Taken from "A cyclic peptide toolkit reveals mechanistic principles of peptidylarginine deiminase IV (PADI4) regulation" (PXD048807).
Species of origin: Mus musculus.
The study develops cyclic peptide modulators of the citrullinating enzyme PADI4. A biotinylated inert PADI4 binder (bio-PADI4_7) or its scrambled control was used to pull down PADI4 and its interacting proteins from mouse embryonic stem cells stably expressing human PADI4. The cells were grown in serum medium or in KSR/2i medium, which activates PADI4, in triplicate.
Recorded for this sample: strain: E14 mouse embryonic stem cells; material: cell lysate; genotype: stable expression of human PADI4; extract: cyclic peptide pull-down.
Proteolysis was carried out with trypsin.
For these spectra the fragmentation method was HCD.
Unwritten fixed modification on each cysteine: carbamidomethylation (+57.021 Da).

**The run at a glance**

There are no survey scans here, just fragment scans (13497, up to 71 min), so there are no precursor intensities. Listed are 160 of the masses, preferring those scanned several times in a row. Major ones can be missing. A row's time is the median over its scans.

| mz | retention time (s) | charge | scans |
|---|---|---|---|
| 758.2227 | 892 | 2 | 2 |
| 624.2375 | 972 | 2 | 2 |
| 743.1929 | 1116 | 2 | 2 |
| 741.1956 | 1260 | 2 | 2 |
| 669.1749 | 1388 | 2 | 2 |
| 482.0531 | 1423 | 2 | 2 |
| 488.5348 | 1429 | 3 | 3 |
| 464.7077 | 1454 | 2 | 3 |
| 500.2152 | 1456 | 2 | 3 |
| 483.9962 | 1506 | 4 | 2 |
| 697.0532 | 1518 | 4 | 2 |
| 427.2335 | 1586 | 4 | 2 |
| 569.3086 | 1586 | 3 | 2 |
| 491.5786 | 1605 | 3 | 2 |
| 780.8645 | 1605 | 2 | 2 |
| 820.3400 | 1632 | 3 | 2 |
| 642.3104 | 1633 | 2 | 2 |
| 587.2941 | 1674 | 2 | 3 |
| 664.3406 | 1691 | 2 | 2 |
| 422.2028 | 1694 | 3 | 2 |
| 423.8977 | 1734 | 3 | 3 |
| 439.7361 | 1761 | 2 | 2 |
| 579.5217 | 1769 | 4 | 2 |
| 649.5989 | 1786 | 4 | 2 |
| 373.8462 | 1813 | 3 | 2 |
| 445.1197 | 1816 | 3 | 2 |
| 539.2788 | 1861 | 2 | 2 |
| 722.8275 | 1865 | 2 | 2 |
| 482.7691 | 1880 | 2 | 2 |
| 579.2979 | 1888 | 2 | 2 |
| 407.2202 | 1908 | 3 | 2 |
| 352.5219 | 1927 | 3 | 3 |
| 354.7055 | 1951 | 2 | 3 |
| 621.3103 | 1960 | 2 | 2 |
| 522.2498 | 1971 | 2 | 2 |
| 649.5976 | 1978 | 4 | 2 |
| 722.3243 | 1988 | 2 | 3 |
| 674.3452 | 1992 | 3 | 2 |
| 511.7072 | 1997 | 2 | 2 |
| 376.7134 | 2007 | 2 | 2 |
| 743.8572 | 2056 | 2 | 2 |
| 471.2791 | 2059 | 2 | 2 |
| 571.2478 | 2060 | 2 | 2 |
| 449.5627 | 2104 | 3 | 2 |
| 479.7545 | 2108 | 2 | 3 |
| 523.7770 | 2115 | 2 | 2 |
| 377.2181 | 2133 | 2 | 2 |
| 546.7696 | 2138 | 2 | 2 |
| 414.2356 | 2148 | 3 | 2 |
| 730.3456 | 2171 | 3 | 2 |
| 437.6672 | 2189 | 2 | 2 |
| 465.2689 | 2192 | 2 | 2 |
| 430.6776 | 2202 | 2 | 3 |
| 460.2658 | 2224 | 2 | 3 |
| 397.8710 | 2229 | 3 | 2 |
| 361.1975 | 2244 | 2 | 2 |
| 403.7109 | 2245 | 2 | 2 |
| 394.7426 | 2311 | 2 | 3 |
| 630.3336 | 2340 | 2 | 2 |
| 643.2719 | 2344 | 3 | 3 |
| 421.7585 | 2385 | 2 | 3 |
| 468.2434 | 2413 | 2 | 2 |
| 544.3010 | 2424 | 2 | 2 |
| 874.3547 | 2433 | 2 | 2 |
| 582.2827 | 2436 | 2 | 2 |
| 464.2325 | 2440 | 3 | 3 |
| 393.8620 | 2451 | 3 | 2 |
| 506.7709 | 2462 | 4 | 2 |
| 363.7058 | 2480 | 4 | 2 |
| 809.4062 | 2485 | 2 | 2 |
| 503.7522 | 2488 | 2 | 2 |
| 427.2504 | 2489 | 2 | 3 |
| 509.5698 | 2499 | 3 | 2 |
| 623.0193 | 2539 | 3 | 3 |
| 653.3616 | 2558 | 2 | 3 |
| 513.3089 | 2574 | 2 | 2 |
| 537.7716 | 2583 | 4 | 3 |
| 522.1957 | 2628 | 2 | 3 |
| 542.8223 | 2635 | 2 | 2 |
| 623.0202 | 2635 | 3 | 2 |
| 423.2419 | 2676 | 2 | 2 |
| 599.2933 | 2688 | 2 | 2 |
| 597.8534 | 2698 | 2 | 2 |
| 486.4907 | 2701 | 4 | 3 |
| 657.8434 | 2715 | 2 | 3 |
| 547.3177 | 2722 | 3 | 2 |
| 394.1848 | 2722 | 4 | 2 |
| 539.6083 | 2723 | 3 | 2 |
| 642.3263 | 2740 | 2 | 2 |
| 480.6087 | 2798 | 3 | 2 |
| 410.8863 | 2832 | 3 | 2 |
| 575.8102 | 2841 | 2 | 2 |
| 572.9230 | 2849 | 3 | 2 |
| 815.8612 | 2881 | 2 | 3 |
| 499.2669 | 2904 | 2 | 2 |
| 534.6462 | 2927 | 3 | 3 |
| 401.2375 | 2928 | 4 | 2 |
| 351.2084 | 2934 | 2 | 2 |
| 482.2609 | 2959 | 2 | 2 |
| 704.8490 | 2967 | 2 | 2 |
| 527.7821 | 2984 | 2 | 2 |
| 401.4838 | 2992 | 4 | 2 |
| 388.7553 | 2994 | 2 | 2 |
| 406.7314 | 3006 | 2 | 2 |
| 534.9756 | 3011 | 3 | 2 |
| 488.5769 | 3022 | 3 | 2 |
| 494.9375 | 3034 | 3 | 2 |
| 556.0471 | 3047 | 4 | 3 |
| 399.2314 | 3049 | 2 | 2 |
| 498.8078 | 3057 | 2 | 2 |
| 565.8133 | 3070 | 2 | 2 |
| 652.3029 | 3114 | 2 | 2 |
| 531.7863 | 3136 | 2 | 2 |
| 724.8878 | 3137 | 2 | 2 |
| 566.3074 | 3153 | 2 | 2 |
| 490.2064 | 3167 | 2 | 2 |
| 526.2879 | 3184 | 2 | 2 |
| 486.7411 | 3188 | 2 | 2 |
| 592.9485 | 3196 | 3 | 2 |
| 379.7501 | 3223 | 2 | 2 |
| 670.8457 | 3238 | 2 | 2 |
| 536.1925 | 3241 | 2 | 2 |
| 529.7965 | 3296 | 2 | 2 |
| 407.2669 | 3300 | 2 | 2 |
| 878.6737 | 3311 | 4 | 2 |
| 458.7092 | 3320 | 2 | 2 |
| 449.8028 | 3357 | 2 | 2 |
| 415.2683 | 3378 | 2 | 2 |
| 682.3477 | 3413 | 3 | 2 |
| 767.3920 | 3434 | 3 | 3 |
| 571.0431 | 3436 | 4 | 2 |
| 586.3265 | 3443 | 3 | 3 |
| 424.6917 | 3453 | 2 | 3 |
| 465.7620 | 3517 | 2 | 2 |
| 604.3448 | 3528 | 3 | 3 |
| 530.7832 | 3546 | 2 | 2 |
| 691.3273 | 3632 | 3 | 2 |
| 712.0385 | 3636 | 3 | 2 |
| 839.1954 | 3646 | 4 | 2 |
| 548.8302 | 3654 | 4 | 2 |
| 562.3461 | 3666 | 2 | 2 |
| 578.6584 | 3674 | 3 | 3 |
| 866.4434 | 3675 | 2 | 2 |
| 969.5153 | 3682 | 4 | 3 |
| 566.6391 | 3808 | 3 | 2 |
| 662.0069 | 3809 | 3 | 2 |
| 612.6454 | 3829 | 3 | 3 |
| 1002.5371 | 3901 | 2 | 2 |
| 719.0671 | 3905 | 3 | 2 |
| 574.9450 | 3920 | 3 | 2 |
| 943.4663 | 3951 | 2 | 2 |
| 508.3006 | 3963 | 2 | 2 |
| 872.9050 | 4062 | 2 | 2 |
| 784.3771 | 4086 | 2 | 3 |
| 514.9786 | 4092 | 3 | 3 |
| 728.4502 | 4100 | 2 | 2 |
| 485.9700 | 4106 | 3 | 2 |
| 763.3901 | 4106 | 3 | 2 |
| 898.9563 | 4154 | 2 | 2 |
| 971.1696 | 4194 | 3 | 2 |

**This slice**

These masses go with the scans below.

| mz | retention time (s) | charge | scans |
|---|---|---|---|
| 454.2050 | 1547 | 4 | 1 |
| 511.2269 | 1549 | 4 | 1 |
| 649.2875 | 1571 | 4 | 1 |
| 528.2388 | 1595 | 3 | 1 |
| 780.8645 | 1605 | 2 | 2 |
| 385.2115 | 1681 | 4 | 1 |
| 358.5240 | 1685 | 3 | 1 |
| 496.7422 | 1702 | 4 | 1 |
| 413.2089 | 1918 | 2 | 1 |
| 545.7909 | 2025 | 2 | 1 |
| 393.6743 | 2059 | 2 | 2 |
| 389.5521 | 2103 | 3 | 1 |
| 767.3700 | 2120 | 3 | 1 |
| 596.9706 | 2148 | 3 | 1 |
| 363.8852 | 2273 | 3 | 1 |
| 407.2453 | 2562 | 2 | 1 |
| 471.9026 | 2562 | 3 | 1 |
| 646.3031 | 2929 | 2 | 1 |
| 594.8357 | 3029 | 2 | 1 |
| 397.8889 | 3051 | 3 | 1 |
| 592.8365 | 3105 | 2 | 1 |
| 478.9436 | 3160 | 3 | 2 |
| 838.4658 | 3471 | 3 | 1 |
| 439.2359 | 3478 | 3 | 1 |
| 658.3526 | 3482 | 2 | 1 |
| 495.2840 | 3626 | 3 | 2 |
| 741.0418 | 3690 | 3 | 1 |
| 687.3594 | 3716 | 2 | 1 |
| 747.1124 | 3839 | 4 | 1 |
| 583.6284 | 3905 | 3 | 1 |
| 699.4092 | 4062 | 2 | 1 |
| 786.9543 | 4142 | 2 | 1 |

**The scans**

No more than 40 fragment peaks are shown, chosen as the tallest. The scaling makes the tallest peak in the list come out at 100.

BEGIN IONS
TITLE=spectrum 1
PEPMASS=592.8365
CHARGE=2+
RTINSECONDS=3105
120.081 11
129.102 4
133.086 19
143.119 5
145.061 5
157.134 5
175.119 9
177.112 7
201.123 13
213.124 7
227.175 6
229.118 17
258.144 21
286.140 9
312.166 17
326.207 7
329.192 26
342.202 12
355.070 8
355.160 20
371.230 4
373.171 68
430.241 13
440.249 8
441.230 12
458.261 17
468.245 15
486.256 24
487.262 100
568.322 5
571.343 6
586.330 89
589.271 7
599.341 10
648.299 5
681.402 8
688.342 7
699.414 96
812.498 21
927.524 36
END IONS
Top candidate: SGIDILVGTPGR
Estimated confidence: confident
Assigned peaks:
y5	487.262
y7	699.414
y6	586.330
b4	373.171
y9	927.524
y3	329.192
b5	486.256
y8	812.498
b3	258.144
b4-H2O	355.160
a5	458.261
y3-NH3	312.166
int ID	229.118
b5-H2O	468.245
y4	430.241
int ID-CO	201.123
int IDI	342.202
b6	599.341
y1	175.119
int GID	286.140
y7-H2O	681.402
int IL	227.175
a6	571.343
y6-H2O	568.322
b2	145.061
int LVGT	371.230

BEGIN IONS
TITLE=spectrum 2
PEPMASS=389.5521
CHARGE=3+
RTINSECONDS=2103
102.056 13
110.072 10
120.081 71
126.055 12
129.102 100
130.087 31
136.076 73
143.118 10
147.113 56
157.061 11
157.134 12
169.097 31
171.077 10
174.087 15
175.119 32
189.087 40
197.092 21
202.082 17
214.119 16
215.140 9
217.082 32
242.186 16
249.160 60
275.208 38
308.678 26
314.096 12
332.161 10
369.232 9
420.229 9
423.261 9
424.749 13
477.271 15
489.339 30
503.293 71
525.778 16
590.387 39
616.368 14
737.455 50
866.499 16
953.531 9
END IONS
Top candidate: VNSEFTTLKK
Estimated confidence: confident
Assigned peaks:
y1-H2O	129.102
immonium F	120.081
y1	147.113
y6	737.455
y5	590.387
y2	275.208
y1-NH3	130.087
y4	489.339
b2-NH3	197.092
b2	214.119
y9-NH3^2+	525.778
y7	866.499
y8^2+	477.271
immonium E	102.056
y7-H2O^2+	424.749
y8	953.531
y6^2+	369.232

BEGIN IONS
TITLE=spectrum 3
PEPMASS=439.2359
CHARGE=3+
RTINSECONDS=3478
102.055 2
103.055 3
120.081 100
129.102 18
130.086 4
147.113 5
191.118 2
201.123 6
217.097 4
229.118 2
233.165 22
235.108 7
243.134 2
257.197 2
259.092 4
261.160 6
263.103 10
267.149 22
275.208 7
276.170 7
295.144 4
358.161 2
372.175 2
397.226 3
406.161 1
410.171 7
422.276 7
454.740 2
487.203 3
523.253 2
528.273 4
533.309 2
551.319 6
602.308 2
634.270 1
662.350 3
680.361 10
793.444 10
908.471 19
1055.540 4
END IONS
Top candidate: IFFDIEEFKK
Estimated confidence: confident
Assigned peaks:
immonium F	120.081
a2	233.165
int FF-CO	267.149
y7	908.471
y1-H2O	129.102
y5	680.361
y6	793.444
int FD	263.103
int FD-CO	235.108
int FFD	410.171
y2	275.208
int FK	276.170
y3	422.276
y4	551.319
int DI-CO	201.123
b2	261.160
y1	147.113
y8^2+	528.273
y8	1055.540
y1-NH3	130.086
int FF	295.144
int EE	259.092
int DIEE	487.203
y5-H2O	662.350
y6^2+	397.226
immonium E	102.055
int DI	229.118
int DIE	358.161
int IE	243.134
int IEE	372.175
y4-H2O	533.309
y2-H2O	257.197
b4	523.253
y7^2+	454.740
int EEF	406.161

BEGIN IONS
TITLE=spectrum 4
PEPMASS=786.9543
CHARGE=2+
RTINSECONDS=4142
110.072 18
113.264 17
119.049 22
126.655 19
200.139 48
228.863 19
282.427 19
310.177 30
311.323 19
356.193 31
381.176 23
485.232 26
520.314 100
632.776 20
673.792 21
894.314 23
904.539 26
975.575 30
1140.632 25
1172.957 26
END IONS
Top candidate: NLQELATVLAPLYK
Estimated confidence: probable
Assigned peaks:
y4	520.314
a2	200.139
b3	356.193
y9	975.575
y2	310.177
b4	485.232
y8	904.539

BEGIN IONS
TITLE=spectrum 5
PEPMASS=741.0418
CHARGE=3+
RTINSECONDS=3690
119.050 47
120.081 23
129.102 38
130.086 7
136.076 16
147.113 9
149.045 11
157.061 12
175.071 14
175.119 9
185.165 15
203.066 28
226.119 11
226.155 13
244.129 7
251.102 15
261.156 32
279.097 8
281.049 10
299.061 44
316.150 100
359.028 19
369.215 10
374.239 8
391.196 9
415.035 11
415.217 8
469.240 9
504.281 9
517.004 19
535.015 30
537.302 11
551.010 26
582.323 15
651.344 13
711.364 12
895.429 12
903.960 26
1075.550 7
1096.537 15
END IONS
Top candidate: SDLVPKENLENW(+31.99)LNYLNK
Estimated confidence: probable
Assigned peaks:
b3	316.150
y1-H2O	129.102
y2	261.156
b2	203.066
y14^2+	903.960
immonium Y	136.076
y8	1096.537
int PKENL	582.323
a2	175.071
y5	651.344
int PK	226.155
y14-NH3^2+	895.429
int PKENLE	711.364
y4	537.302
int PKEN	469.240
int LNYL	504.281
y1	147.113
int LNY	391.196
b4	415.217
y3	374.239
y2-NH3	244.129
y1-NH3	130.086

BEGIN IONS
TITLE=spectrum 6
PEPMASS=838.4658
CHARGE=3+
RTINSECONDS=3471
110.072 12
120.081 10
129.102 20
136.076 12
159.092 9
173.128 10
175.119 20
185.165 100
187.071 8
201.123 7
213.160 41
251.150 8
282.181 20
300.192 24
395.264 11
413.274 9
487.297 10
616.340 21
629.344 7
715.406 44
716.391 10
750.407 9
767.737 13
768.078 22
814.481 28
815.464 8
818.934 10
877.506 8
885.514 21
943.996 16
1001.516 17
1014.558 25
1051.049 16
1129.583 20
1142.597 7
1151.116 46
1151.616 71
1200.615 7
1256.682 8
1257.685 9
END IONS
Top candidate: LVSLVDHLHLEKDEAVVEQIAR
Estimated confidence: confident
Assigned peaks:
a2	185.165
y20^2+ 13C	1151.616
y20^2+	1151.116
y6	715.406
b2	213.160
y7	814.481
b9	1014.558
b3	300.192
y8	885.514
y5	616.340
b3-H2O	282.181
y1	175.119
y10	1129.583
y17^2+	1001.516
y18^2+	1051.049
y16^2+	943.996
immonium H	110.072
b4-H2O	395.264
y4	487.297
int SL-CO	173.128
y14^2+	818.934
y11	1257.685
b13^2+	750.407
b4	413.274
b8	877.506
int HL	251.150
b11	1256.682
int SL	201.123
y20-NH3^2+	1142.597
y11^2+	629.344

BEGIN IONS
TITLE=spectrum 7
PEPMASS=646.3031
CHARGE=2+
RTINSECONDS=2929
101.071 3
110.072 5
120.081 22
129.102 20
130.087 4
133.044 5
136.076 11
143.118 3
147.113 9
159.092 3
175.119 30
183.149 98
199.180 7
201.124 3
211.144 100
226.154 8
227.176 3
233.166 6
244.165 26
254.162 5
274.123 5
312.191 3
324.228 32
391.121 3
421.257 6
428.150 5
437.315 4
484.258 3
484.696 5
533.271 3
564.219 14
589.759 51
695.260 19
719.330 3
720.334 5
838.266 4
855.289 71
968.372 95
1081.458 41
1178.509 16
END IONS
Top candidate: IPIICMCNDR
Estimated confidence: confident
Assigned peaks:
b2	211.144
a2	183.149
y7	968.372
y6	855.289
y9^2+	589.759
y8	1081.458
b3	324.228
y1	175.119
y5	695.260
y9	1178.509
y4	564.219
int II-CO	199.180
immonium C(cam)	133.044
y7^2+	484.696
int IC	274.123
y6^2+	428.150
y6-NH3	838.266
b4	437.315
int PIIC	484.258
int II	227.176

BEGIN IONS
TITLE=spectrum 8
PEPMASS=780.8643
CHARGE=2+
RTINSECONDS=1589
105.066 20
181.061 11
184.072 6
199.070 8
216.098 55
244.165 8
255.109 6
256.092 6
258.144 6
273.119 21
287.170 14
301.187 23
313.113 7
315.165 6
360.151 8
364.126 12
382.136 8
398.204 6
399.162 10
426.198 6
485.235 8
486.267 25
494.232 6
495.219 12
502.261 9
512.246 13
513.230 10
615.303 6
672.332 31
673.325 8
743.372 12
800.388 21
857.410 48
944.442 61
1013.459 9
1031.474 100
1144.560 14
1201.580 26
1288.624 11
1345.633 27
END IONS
Top candidate: SQGSGLSSGGAGEGQGPK
Estimated confidence: confident
Assigned peaks:
y12	1031.474
y11	944.442
b2	216.098
y10	857.410
y7	672.332
y16	1345.633
y14	1201.580
y5	486.267
y3	301.187
b3	273.119
y9	800.388
y13	1144.560
b6-H2O	512.246
y8	743.372
b5-H2O	399.162
b6-NH3	513.230
y12-H2O	1013.459
b4	360.151
y2	244.165
b2-NH3	199.070
y16^2+	673.325
int SGL	258.144
y6	615.303
b3-NH3	256.092
b3-H2O	255.109
int GSGL	315.165

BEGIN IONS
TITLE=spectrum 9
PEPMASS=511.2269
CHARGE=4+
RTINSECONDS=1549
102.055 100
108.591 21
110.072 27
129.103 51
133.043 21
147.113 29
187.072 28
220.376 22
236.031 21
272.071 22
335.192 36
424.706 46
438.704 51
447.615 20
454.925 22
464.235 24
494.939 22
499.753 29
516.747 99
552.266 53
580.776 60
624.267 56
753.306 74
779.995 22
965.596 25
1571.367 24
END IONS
Top candidate: LDSTHHGGAVGAGEECESTK
Estimated confidence: probable
Assigned peaks:
immonium E	102.055
b11^2+	516.747
y6	753.306
b13^2+	580.776
y5	624.267
b12^2+	552.266
y1-H2O	129.103
b9^2+	438.704
y3	335.192
y1	147.113
int GE	187.072
immonium H	110.072
y4	464.235
immonium C(cam)	133.043

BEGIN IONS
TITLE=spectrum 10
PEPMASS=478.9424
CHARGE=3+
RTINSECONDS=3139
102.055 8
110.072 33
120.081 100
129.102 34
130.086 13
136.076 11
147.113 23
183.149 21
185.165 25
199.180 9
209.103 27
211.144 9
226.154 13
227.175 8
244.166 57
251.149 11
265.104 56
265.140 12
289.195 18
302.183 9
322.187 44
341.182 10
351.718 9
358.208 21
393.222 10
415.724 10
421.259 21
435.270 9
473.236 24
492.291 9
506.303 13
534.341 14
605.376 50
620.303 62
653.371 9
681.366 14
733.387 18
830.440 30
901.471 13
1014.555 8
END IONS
Top candidate: VLAHLAPLFDNPK
Estimated confidence: confident
Assigned peaks:
immonium F	120.081
y5	620.303
y2	244.166
b6	605.376
int LAH	322.187
y1-H2O	129.102
immonium H	110.072
y7	830.440
int AH	209.103
a2	185.165
y4	473.236
y1	147.113
b4	421.259
y3	358.208
int PL-CO	183.149
y6	733.387
b5	534.341
y8	901.471
y2-H2O	226.154
y1-NH3	130.086
int HL	251.149
int AHLA	393.222
y3-NH3	341.182
y7^2+	415.724
int PL	211.144
int LAHL	435.270
b7^2+	351.718
y9	1014.555

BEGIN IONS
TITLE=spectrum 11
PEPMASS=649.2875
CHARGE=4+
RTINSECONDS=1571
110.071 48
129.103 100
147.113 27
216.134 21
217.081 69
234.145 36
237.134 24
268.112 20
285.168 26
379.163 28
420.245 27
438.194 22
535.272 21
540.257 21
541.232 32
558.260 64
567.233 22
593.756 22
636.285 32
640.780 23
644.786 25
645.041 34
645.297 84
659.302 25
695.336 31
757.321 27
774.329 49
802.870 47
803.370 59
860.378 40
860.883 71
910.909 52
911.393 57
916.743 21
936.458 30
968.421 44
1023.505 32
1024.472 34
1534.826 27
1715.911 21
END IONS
Top candidate: QRGSETDTDSEVHESASDKDSVSK
Estimated confidence: probable
Assigned peaks:
y1-H2O	129.103
y12^2+	645.297
y16^2+ 13C	860.883
int SE	217.081
b5	558.260
y15^2+ 13C	803.370
y17^2+	910.909
b7	774.329
immonium H	110.071
y15^2+	802.870
y18^2+	968.421
y16^2+	860.378
y2	234.145
prec-NH3^4+	645.041
y10	1023.505
y12-H2O^2+	636.285
b5-NH3	541.232
y9	936.458
b7-NH3^2+	379.163
b7-NH3	757.321
y4	420.245
y1	147.113
b2	285.168
prec-H2O^4+	644.786
b6	659.302
int VH	237.134
b8^2+	438.194
b5-H2O	540.257
y5	535.272
y2-H2O	216.134

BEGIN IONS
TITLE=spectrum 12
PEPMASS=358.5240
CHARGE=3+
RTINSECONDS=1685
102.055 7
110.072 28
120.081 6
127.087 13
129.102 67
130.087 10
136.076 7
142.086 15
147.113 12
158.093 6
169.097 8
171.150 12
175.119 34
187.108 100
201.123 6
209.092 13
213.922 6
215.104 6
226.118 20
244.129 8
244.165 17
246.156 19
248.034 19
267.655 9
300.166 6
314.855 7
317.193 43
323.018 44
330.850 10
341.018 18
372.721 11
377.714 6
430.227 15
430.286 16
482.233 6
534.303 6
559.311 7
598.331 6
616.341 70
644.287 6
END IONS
Top candidate: DVDKGELAAR
Estimated confidence: confident
Assigned peaks:
a2	187.108
y6	616.341
y3	317.193
y1	175.119
y2	246.156
y7^2+	372.721
int DK	244.129
immonium E	102.055
b6	644.287
b2	215.104
y3-NH3	300.166
y6-H2O	598.331
y1-NH3	158.093

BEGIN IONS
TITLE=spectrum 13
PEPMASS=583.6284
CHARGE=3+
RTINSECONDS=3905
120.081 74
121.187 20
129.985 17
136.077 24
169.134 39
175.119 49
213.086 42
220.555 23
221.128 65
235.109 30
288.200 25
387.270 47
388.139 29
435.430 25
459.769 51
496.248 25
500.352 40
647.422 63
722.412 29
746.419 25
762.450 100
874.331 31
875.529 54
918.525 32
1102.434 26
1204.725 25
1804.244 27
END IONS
Top candidate: YHDM(+15.99)PDVIDFLVLR
Estimated confidence: confident
Assigned peaks:
y6	762.450
immonium F	120.081
y5	647.422
y7	875.529
y1	175.119
y3	387.270
int PD	213.086
y4	500.352
b7	874.331
b6^2+	388.139
b9	1102.434
y2	288.200
immonium Y	136.077

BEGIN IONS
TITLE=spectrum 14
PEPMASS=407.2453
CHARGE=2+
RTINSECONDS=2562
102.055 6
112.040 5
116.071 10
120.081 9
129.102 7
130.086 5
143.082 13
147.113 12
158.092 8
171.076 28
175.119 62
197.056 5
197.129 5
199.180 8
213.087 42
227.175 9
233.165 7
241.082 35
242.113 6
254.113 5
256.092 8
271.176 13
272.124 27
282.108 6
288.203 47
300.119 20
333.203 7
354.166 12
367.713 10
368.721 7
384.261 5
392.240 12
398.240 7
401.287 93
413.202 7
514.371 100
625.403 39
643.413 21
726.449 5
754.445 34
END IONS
Top candidate: (-17.03)-QTSLILR
Estimated confidence: possible
Other possibilities: (-17.03)-QTLSILR, unlikely; PVSELIR, unlikely
Assigned peaks for the leading candidate:
y4	514.371
y3	401.287
y1	175.119
y2	288.203
b2	213.087
a3	272.124
b3	300.119
y2-NH3	271.176
int LI	227.175
int LI-CO	199.180
y1-NH3	158.092
prec-H2O^2+	398.240
b4	413.202
b3-H2O	282.108
y3-NH3	384.261
b1	112.040

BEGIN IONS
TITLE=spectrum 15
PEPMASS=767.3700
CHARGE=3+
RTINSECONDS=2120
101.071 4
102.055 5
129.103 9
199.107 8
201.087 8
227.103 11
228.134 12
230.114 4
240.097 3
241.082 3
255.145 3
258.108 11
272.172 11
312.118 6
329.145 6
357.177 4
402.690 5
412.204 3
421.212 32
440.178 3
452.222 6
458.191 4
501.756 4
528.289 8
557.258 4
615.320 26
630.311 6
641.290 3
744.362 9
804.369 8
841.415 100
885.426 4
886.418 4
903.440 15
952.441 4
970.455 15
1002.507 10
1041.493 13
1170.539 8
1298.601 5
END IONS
Top candidate: SEKETTQVVQEAEPESGAQPR
Estimated confidence: confident
Assigned peaks:
y8	841.415
y8^2+	421.212
y6	615.320
y9	970.455
b8	903.440
y10	1041.493
int QV	228.134
int EP	227.103
int QE	258.108
y2	272.172
b9	1002.507
y7	744.362
y11	1170.539
y5	528.289
int EA	201.087
b7	804.369
int EP-CO	199.107
int QEA	329.145
b8^2+	452.222
b11^2+	630.311
y12	1298.601
b7^2+	402.690
immonium E	102.055
immonium Q	101.071
int VQE	357.177
b9^2+	501.756
int TQ	230.114
b8-H2O	885.426
y9-H2O	952.441
b5-H2O	557.258
b8-NH3	886.418
y12-NH3^2+	641.290
y2-NH3	255.145
y8-H2O^2+	412.204
int QE-H2O	240.097

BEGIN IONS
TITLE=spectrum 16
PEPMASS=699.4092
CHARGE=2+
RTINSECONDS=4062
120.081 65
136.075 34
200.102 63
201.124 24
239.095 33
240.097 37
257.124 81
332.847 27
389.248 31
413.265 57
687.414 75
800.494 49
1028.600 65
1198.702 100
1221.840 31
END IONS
Top candidate: AQGLDLLQAVLTR
Estimated confidence: confident
Assigned peaks:
y11	1198.702
b3	257.124
y6	687.414
y9	1028.600
b2	200.102
y7	800.494
b3-NH3	240.097
y3	389.248

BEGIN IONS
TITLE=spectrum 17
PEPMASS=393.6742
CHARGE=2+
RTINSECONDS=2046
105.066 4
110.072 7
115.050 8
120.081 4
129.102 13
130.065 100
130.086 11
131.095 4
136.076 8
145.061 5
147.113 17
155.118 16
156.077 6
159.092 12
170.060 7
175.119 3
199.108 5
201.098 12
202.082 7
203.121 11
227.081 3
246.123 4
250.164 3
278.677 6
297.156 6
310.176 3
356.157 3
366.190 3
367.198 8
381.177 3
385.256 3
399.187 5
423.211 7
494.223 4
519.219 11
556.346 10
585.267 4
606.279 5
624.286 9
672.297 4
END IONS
Top candidate: NSYSGMK
Estimated confidence: probable
Assigned peaks:
y1	147.113
y1-H2O	129.102
y1-NH3	130.086
immonium Y	136.076
b2	202.082
y6	672.297
y5	585.267

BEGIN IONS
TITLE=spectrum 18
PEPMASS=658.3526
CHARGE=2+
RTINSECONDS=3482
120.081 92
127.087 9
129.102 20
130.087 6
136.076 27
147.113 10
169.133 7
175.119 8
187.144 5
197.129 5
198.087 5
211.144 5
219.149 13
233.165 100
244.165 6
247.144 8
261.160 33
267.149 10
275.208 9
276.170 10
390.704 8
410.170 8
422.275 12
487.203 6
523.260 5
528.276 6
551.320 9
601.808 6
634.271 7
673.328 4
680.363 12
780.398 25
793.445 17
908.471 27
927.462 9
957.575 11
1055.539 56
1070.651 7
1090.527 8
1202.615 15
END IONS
The same neutral mass as scan 3, at another charge and at about the same time. Shared peaks include that scan's y2, y3, y4, y5, y6, y7, y8 and y8^2+.
Top candidate: IFFDIEEFKK
Estimated confidence: confident
Assigned peaks:
a2	233.165
immonium F	120.081
y8	1055.539
b2	261.160
y7	908.471
y1-H2O	129.102
y6	793.445
y9	1202.615
y5	680.363
y3	422.275
y1	147.113
int FK	276.170
y2	275.208
y4	551.320
int FFD	410.170
y8^2+	528.276
y1-NH3	130.087
y9^2+	601.808
int DIEE	487.203
b4	523.260

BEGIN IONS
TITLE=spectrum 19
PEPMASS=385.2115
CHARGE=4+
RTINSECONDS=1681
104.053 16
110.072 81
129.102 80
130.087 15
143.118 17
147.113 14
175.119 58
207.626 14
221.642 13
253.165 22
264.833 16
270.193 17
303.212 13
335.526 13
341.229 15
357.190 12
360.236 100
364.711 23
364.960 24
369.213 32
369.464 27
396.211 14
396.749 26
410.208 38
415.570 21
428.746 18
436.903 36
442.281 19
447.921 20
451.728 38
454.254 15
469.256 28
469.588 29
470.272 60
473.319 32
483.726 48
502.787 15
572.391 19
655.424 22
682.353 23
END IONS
Top candidate: LRAEPDHM(+15.99)VLGKR
Estimated confidence: confident
Assigned peaks:
y3	360.236
immonium H	110.072
b4	470.272
y1	175.119
b8^2+	483.726
b7^2+	410.208
y4	473.319
prec-CH4SO^4+	369.213
prec-CH4SO^4+ 13C	369.464
b6	682.353
y6-CH4SO	655.424
b2-NH3	253.165
a4	442.281
y5	572.391
y7^2+	428.746
b2	270.193
immonium M	104.053
b3	341.229
y2	303.212
int RAE	357.190

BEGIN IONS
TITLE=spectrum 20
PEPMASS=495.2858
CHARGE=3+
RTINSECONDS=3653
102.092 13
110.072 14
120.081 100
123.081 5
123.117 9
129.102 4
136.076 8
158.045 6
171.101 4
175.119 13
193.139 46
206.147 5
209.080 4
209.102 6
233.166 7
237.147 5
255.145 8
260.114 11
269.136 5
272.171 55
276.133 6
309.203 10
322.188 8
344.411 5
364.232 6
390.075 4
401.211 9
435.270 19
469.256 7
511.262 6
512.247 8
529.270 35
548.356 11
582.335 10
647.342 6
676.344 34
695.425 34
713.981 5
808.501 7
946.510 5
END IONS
Top candidate: ILHALFLFQEPR
Estimated confidence: confident
Assigned peaks:
immonium F	120.081
y2	272.171
y4	529.270
b6	695.425
y5	676.344
b4	435.270
immonium H	110.072
y1	175.119
b5	548.356
y3	401.211
y2-NH3	255.145
y4-NH3	512.247
int LHA	322.188
int HALF	469.256
b7	808.501
int HA	209.102
y4-H2O	511.262
int FQ	276.133
b3	364.232

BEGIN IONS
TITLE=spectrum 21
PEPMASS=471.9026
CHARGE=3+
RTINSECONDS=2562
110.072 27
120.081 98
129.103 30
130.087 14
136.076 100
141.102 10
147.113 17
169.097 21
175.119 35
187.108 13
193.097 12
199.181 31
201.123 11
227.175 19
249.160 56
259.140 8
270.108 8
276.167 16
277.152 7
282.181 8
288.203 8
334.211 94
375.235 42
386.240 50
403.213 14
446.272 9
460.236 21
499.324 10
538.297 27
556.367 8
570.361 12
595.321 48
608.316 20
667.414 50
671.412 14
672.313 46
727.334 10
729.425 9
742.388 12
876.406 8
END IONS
Top candidate: RVM(+15.99)GPN(+0.98)FGYVTR
Estimated confidence: confident
Assigned peaks:
immonium Y	136.076
b2-NH3^2+	120.081
y5	595.321
b6	672.313
y3	375.235
y1	175.119
y4	538.297
b4	460.236
b6-CH4SO	608.316
y2	276.167
b3	403.213
y6	742.388
int VT	201.123
int GPN(+0.98)	270.108
y2-NH3	259.140
b8	876.406

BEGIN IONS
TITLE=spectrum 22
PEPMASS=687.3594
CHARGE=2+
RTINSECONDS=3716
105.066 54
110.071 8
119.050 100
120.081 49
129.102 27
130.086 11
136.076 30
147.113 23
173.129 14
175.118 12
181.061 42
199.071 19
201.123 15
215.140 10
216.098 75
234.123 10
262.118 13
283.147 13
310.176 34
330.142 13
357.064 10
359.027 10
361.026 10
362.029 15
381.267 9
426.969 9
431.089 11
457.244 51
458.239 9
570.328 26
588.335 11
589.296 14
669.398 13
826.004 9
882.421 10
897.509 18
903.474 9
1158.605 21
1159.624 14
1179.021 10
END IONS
Top candidate: SQNFDLVIFYK
Estimated confidence: confident
Assigned peaks:
b2	216.098
y3	457.244
immonium F	120.081
y2	310.176
immonium Y	136.076
y1-H2O	129.102
y4	570.328
y1	147.113
b2-NH3	199.071
y7	897.509
b3	330.142
y5	669.398
int NF	262.118
y1-NH3	130.086
int NF-CO	234.123

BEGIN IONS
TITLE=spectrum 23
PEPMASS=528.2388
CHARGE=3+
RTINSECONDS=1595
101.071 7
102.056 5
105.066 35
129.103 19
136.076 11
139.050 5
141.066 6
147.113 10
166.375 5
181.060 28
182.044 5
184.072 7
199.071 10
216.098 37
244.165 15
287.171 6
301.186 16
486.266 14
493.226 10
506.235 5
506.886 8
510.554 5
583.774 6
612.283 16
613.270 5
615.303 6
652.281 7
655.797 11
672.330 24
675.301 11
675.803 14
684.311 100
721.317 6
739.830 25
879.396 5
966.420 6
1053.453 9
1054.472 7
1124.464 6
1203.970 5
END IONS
Top candidate: unidentified

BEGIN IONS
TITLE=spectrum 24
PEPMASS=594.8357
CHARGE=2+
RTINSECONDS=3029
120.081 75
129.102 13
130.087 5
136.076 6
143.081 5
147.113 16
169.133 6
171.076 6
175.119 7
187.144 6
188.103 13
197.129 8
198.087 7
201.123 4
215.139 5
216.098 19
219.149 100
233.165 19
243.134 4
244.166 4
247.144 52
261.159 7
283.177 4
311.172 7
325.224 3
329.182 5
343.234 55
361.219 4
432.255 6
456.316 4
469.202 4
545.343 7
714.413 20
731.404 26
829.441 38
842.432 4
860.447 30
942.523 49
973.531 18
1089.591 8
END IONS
Top candidate: VFLN(+0.98)GNSLPVK
Estimated confidence: confident
Assigned peaks:
a2	219.149
immonium F	120.081
y3	343.234
b2	247.144
y9	942.523
y8	829.441
y7	714.413
int FL-CO	233.165
y1	147.113
y1-H2O	129.102
y10	1089.591
int PV	197.129
int FL	261.159
int PV-CO	169.133
y1-NH3	130.087
int SL	201.123
y4	456.316
y3-H2O	325.224

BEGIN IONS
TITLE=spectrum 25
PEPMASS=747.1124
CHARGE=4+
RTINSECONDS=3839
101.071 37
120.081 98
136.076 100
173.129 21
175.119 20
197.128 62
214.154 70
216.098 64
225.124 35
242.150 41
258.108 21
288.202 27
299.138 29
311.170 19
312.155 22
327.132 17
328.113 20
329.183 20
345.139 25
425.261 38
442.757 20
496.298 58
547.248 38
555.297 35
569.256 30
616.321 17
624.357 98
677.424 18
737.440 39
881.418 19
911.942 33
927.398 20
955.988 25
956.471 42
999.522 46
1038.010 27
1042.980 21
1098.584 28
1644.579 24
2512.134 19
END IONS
Top candidate: QLSQEYYYAQQHNSFVDFLQAHLR
Estimated confidence: confident
Assigned peaks:
immonium Y	136.076
immonium F	120.081
y5	624.357
a2	214.154
int SQ	216.098
y4	496.298
b2	242.150
y6	737.440
y3	425.261
a1	101.071
b2-NH3	225.124
y15-NH3^2+	911.942
b5-NH3	569.256
int YY-CO	299.138
y2	288.202
int SQE	345.139
y16^2+	955.988
b3-NH3	312.155
int QE	258.108
y7^2+	442.757
b3	329.183
y1	175.119
y20-NH3	2512.134
b3-H2O	311.170
int YY	327.132

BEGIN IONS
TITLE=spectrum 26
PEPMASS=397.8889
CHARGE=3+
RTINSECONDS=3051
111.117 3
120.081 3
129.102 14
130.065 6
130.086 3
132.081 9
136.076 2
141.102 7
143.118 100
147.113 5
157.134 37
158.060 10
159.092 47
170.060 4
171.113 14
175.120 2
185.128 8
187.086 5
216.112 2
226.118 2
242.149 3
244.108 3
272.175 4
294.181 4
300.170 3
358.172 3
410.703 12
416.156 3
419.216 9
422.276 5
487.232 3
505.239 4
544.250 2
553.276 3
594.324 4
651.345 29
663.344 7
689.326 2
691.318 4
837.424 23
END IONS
Top candidate: GIALWGGDKFK
Estimated confidence: confident
Assigned peaks:
a2	143.118
immonium W	159.092
int IA-CO	157.134
y6	651.345
y7	837.424
y1-H2O	129.102
b2	171.113
y7-NH3^2+	410.703
y7^2+	419.216
int IA	185.128
y1	147.113
y3	422.276
int LW-CO	272.175
y5	594.324
y2	294.181
int GGDK	358.172
immonium F	120.081
y1-NH3	130.086
int WGGD	416.156
b3	242.149
int WG	244.108
int LW	300.170
int WG-CO	216.112

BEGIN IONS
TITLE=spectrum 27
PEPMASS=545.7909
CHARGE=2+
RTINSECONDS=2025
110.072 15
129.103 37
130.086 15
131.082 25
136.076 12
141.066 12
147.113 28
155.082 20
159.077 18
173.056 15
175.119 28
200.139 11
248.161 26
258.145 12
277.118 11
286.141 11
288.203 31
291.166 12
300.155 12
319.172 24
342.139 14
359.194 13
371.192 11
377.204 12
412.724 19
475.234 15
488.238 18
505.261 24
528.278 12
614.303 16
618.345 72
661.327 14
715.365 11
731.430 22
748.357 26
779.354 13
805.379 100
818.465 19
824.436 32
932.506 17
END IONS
Top candidate: GTNSIIQETK
Estimated confidence: confident
Assigned peaks:
y5	618.345
y1-H2O	129.103
y1	147.113
y2	248.161
a2	131.082
y4	505.261
y6	731.430
y7	818.465
y4-NH3	488.238
b2	159.077
y8	932.506
y1-NH3	130.086
b4-H2O	342.139
y3-H2O	359.194
y3	377.204
b2-H2O	141.066
int IQE	371.192

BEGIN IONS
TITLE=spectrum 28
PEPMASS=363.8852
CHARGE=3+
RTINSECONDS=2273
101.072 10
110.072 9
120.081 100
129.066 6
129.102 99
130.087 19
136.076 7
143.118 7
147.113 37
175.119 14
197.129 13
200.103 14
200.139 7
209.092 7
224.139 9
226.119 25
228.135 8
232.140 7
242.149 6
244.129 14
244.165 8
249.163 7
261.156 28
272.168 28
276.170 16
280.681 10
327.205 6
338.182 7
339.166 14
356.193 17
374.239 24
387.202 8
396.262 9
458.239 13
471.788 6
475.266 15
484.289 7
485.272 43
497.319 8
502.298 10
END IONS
Top candidate: FKAQIQLNK
Estimated confidence: confident
Assigned peaks:
immonium F	120.081
y1-H2O	129.102
y4-NH3	485.272
y1	147.113
y2	261.156
y3	374.239
y1-NH3	130.087
int QLN	356.193
b2	276.170
b4	475.266
y2-NH3	244.129
int AQ	200.103
b4-NH3	458.239
y4	502.298
immonium Q	101.072
int LN	228.135
y4-H2O	484.289
int KA	200.139
int QI	242.149
y8^2+	471.788

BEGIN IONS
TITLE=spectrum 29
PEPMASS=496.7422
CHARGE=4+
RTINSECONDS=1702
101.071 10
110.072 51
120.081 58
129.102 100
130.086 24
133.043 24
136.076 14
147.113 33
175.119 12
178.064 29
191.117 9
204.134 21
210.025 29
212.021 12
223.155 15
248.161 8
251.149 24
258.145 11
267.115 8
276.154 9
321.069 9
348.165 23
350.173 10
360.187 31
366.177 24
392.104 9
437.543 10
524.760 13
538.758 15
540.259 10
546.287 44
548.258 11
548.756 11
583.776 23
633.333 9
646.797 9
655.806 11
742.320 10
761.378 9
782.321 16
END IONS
Top candidate: HLDTKENTHFSQPNSTK
Estimated confidence: confident
Assigned peaks:
y1-H2O	129.102
immonium F	120.081
immonium H	110.072
y5	546.287
y1	147.113
b3	366.177
y1-NH3	130.086
b2	251.149
b3-H2O	348.165
b9^2+	538.758
a2	223.155
b11^2+	655.806
int KE	258.145
b11^3+	437.543
y14^3+	540.259
immonium Q	101.071
y7	761.378
b11-H2O^2+	646.797
y2	248.161

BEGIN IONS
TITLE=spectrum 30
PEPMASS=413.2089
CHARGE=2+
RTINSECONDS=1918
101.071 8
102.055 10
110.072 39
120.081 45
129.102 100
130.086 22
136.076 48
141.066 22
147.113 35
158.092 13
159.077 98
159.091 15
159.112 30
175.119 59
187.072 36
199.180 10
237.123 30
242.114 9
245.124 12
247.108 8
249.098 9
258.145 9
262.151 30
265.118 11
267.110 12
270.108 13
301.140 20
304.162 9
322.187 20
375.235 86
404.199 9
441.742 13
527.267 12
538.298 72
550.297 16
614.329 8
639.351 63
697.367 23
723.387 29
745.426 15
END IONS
Top candidate: DATYLSR
Estimated confidence: confident
Assigned peaks:
a2	159.077
y3	375.235
y4	538.298
y5	639.351
y1	175.119
immonium Y	136.076
b2	187.072
int TY-CO	237.123
y2	262.151
b3-H2O	270.108
y1-NH3	158.092
y2-NH3	245.124
int TY	265.118
int TY-H2O	247.108

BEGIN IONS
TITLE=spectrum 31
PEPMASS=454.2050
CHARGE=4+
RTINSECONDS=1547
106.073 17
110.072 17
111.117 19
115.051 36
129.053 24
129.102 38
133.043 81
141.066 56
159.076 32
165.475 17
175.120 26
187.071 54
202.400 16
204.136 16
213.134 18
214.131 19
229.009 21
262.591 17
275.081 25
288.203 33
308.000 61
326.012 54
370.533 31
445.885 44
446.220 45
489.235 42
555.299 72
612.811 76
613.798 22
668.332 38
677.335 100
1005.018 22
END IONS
Top candidate: GGCGEEDGRVGGGNSHLR
Estimated confidence: probable
Assigned peaks:
y13^2+	677.335
immonium C(cam)	133.043
y12^2+	612.811
y11^2+	555.299
y13-H2O^2+	668.332
b2	115.051
y2	288.203
y11^3+	370.533
y1	175.120
b3	275.081
y3^2+	213.134
immonium H	110.072

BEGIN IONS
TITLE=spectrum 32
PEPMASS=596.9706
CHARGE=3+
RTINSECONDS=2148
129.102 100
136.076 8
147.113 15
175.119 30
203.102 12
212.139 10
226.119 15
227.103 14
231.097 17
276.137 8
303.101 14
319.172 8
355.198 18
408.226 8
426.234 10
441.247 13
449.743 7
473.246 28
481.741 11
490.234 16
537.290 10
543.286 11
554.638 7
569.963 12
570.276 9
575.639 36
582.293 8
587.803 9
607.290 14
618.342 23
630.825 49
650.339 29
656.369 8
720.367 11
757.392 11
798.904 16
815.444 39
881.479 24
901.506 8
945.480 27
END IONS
Top candidate: KM(+15.99)VDPEKPQLGM(+15.99)IDR
Estimated confidence: confident
Assigned peaks:
prec-CH4SO^3+	575.639
y1	175.119
y11^2+	650.339
y8^2+	473.246
y8	945.480
y8-CH4SO	881.479
y11-CH4SO^2+	618.342
int PEK	355.198
b14-H2O^2+	798.904
b4	490.234
y5	607.290
y8-CH4SO^2+	441.247
y5-CH4SO	543.286
y6	720.367
y13^2+	757.392
b2-CH4SO	212.139
b4-CH4SO	426.234
y9^2+	537.290
b2	276.137
y6-CH4SO	656.369

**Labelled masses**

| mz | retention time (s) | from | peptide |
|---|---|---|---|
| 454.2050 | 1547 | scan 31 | GGCGEEDGRVGGGNSHLR |
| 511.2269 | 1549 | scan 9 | LDSTHHGGAVGAGEECESTK |
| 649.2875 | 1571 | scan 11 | QRGSETDTDSEVHESASDKDSVSK |
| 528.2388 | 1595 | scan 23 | no label |
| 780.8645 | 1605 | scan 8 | SQGSGLSSGGAGEGQGPK |
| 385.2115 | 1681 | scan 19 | LRAEPDHM(+15.99)VLGKR |
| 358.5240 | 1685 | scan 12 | DVDKGELAAR |
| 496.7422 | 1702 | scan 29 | HLDTKENTHFSQPNSTK |
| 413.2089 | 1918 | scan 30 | DATYLSR |
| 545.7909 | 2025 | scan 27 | GTNSIIQETK |
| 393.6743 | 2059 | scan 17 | NSYSGMK |
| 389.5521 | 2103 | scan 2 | VNSEFTTLKK |
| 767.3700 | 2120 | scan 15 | SEKETTQVVQEAEPESGAQPR |
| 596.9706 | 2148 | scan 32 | KM(+15.99)VDPEKPQLGM(+15.99)IDR |
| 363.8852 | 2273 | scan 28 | FKAQIQLNK |
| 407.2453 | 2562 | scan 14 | (-17.03)-QTSLILR (uncertain) |
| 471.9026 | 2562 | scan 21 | RVM(+15.99)GPN(+0.98)FGYVTR |
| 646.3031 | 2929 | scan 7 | IPIICMCNDR |
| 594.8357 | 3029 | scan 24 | VFLN(+0.98)GNSLPVK |
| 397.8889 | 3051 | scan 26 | GIALWGGDKFK |
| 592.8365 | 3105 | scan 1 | SGIDILVGTPGR |
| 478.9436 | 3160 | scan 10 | VLAHLAPLFDNPK |
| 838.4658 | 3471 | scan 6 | LVSLVDHLHLEKDEAVVEQIAR |
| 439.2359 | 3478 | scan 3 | IFFDIEEFKK |
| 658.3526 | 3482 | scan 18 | IFFDIEEFKK |
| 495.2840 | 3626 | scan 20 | ILHALFLFQEPR |
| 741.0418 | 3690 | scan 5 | SDLVPKENLENW(+31.99)LNYLNK |
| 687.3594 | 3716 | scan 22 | SQNFDLVIFYK |
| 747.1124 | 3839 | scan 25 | QLSQEYYYAQQHNSFVDFLQAHLR |
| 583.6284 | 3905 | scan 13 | YHDM(+15.99)PDVIDFLVLR |
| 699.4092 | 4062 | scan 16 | AQGLDLLQAVLTR |
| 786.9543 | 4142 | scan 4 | NLQELATVLAPLYK |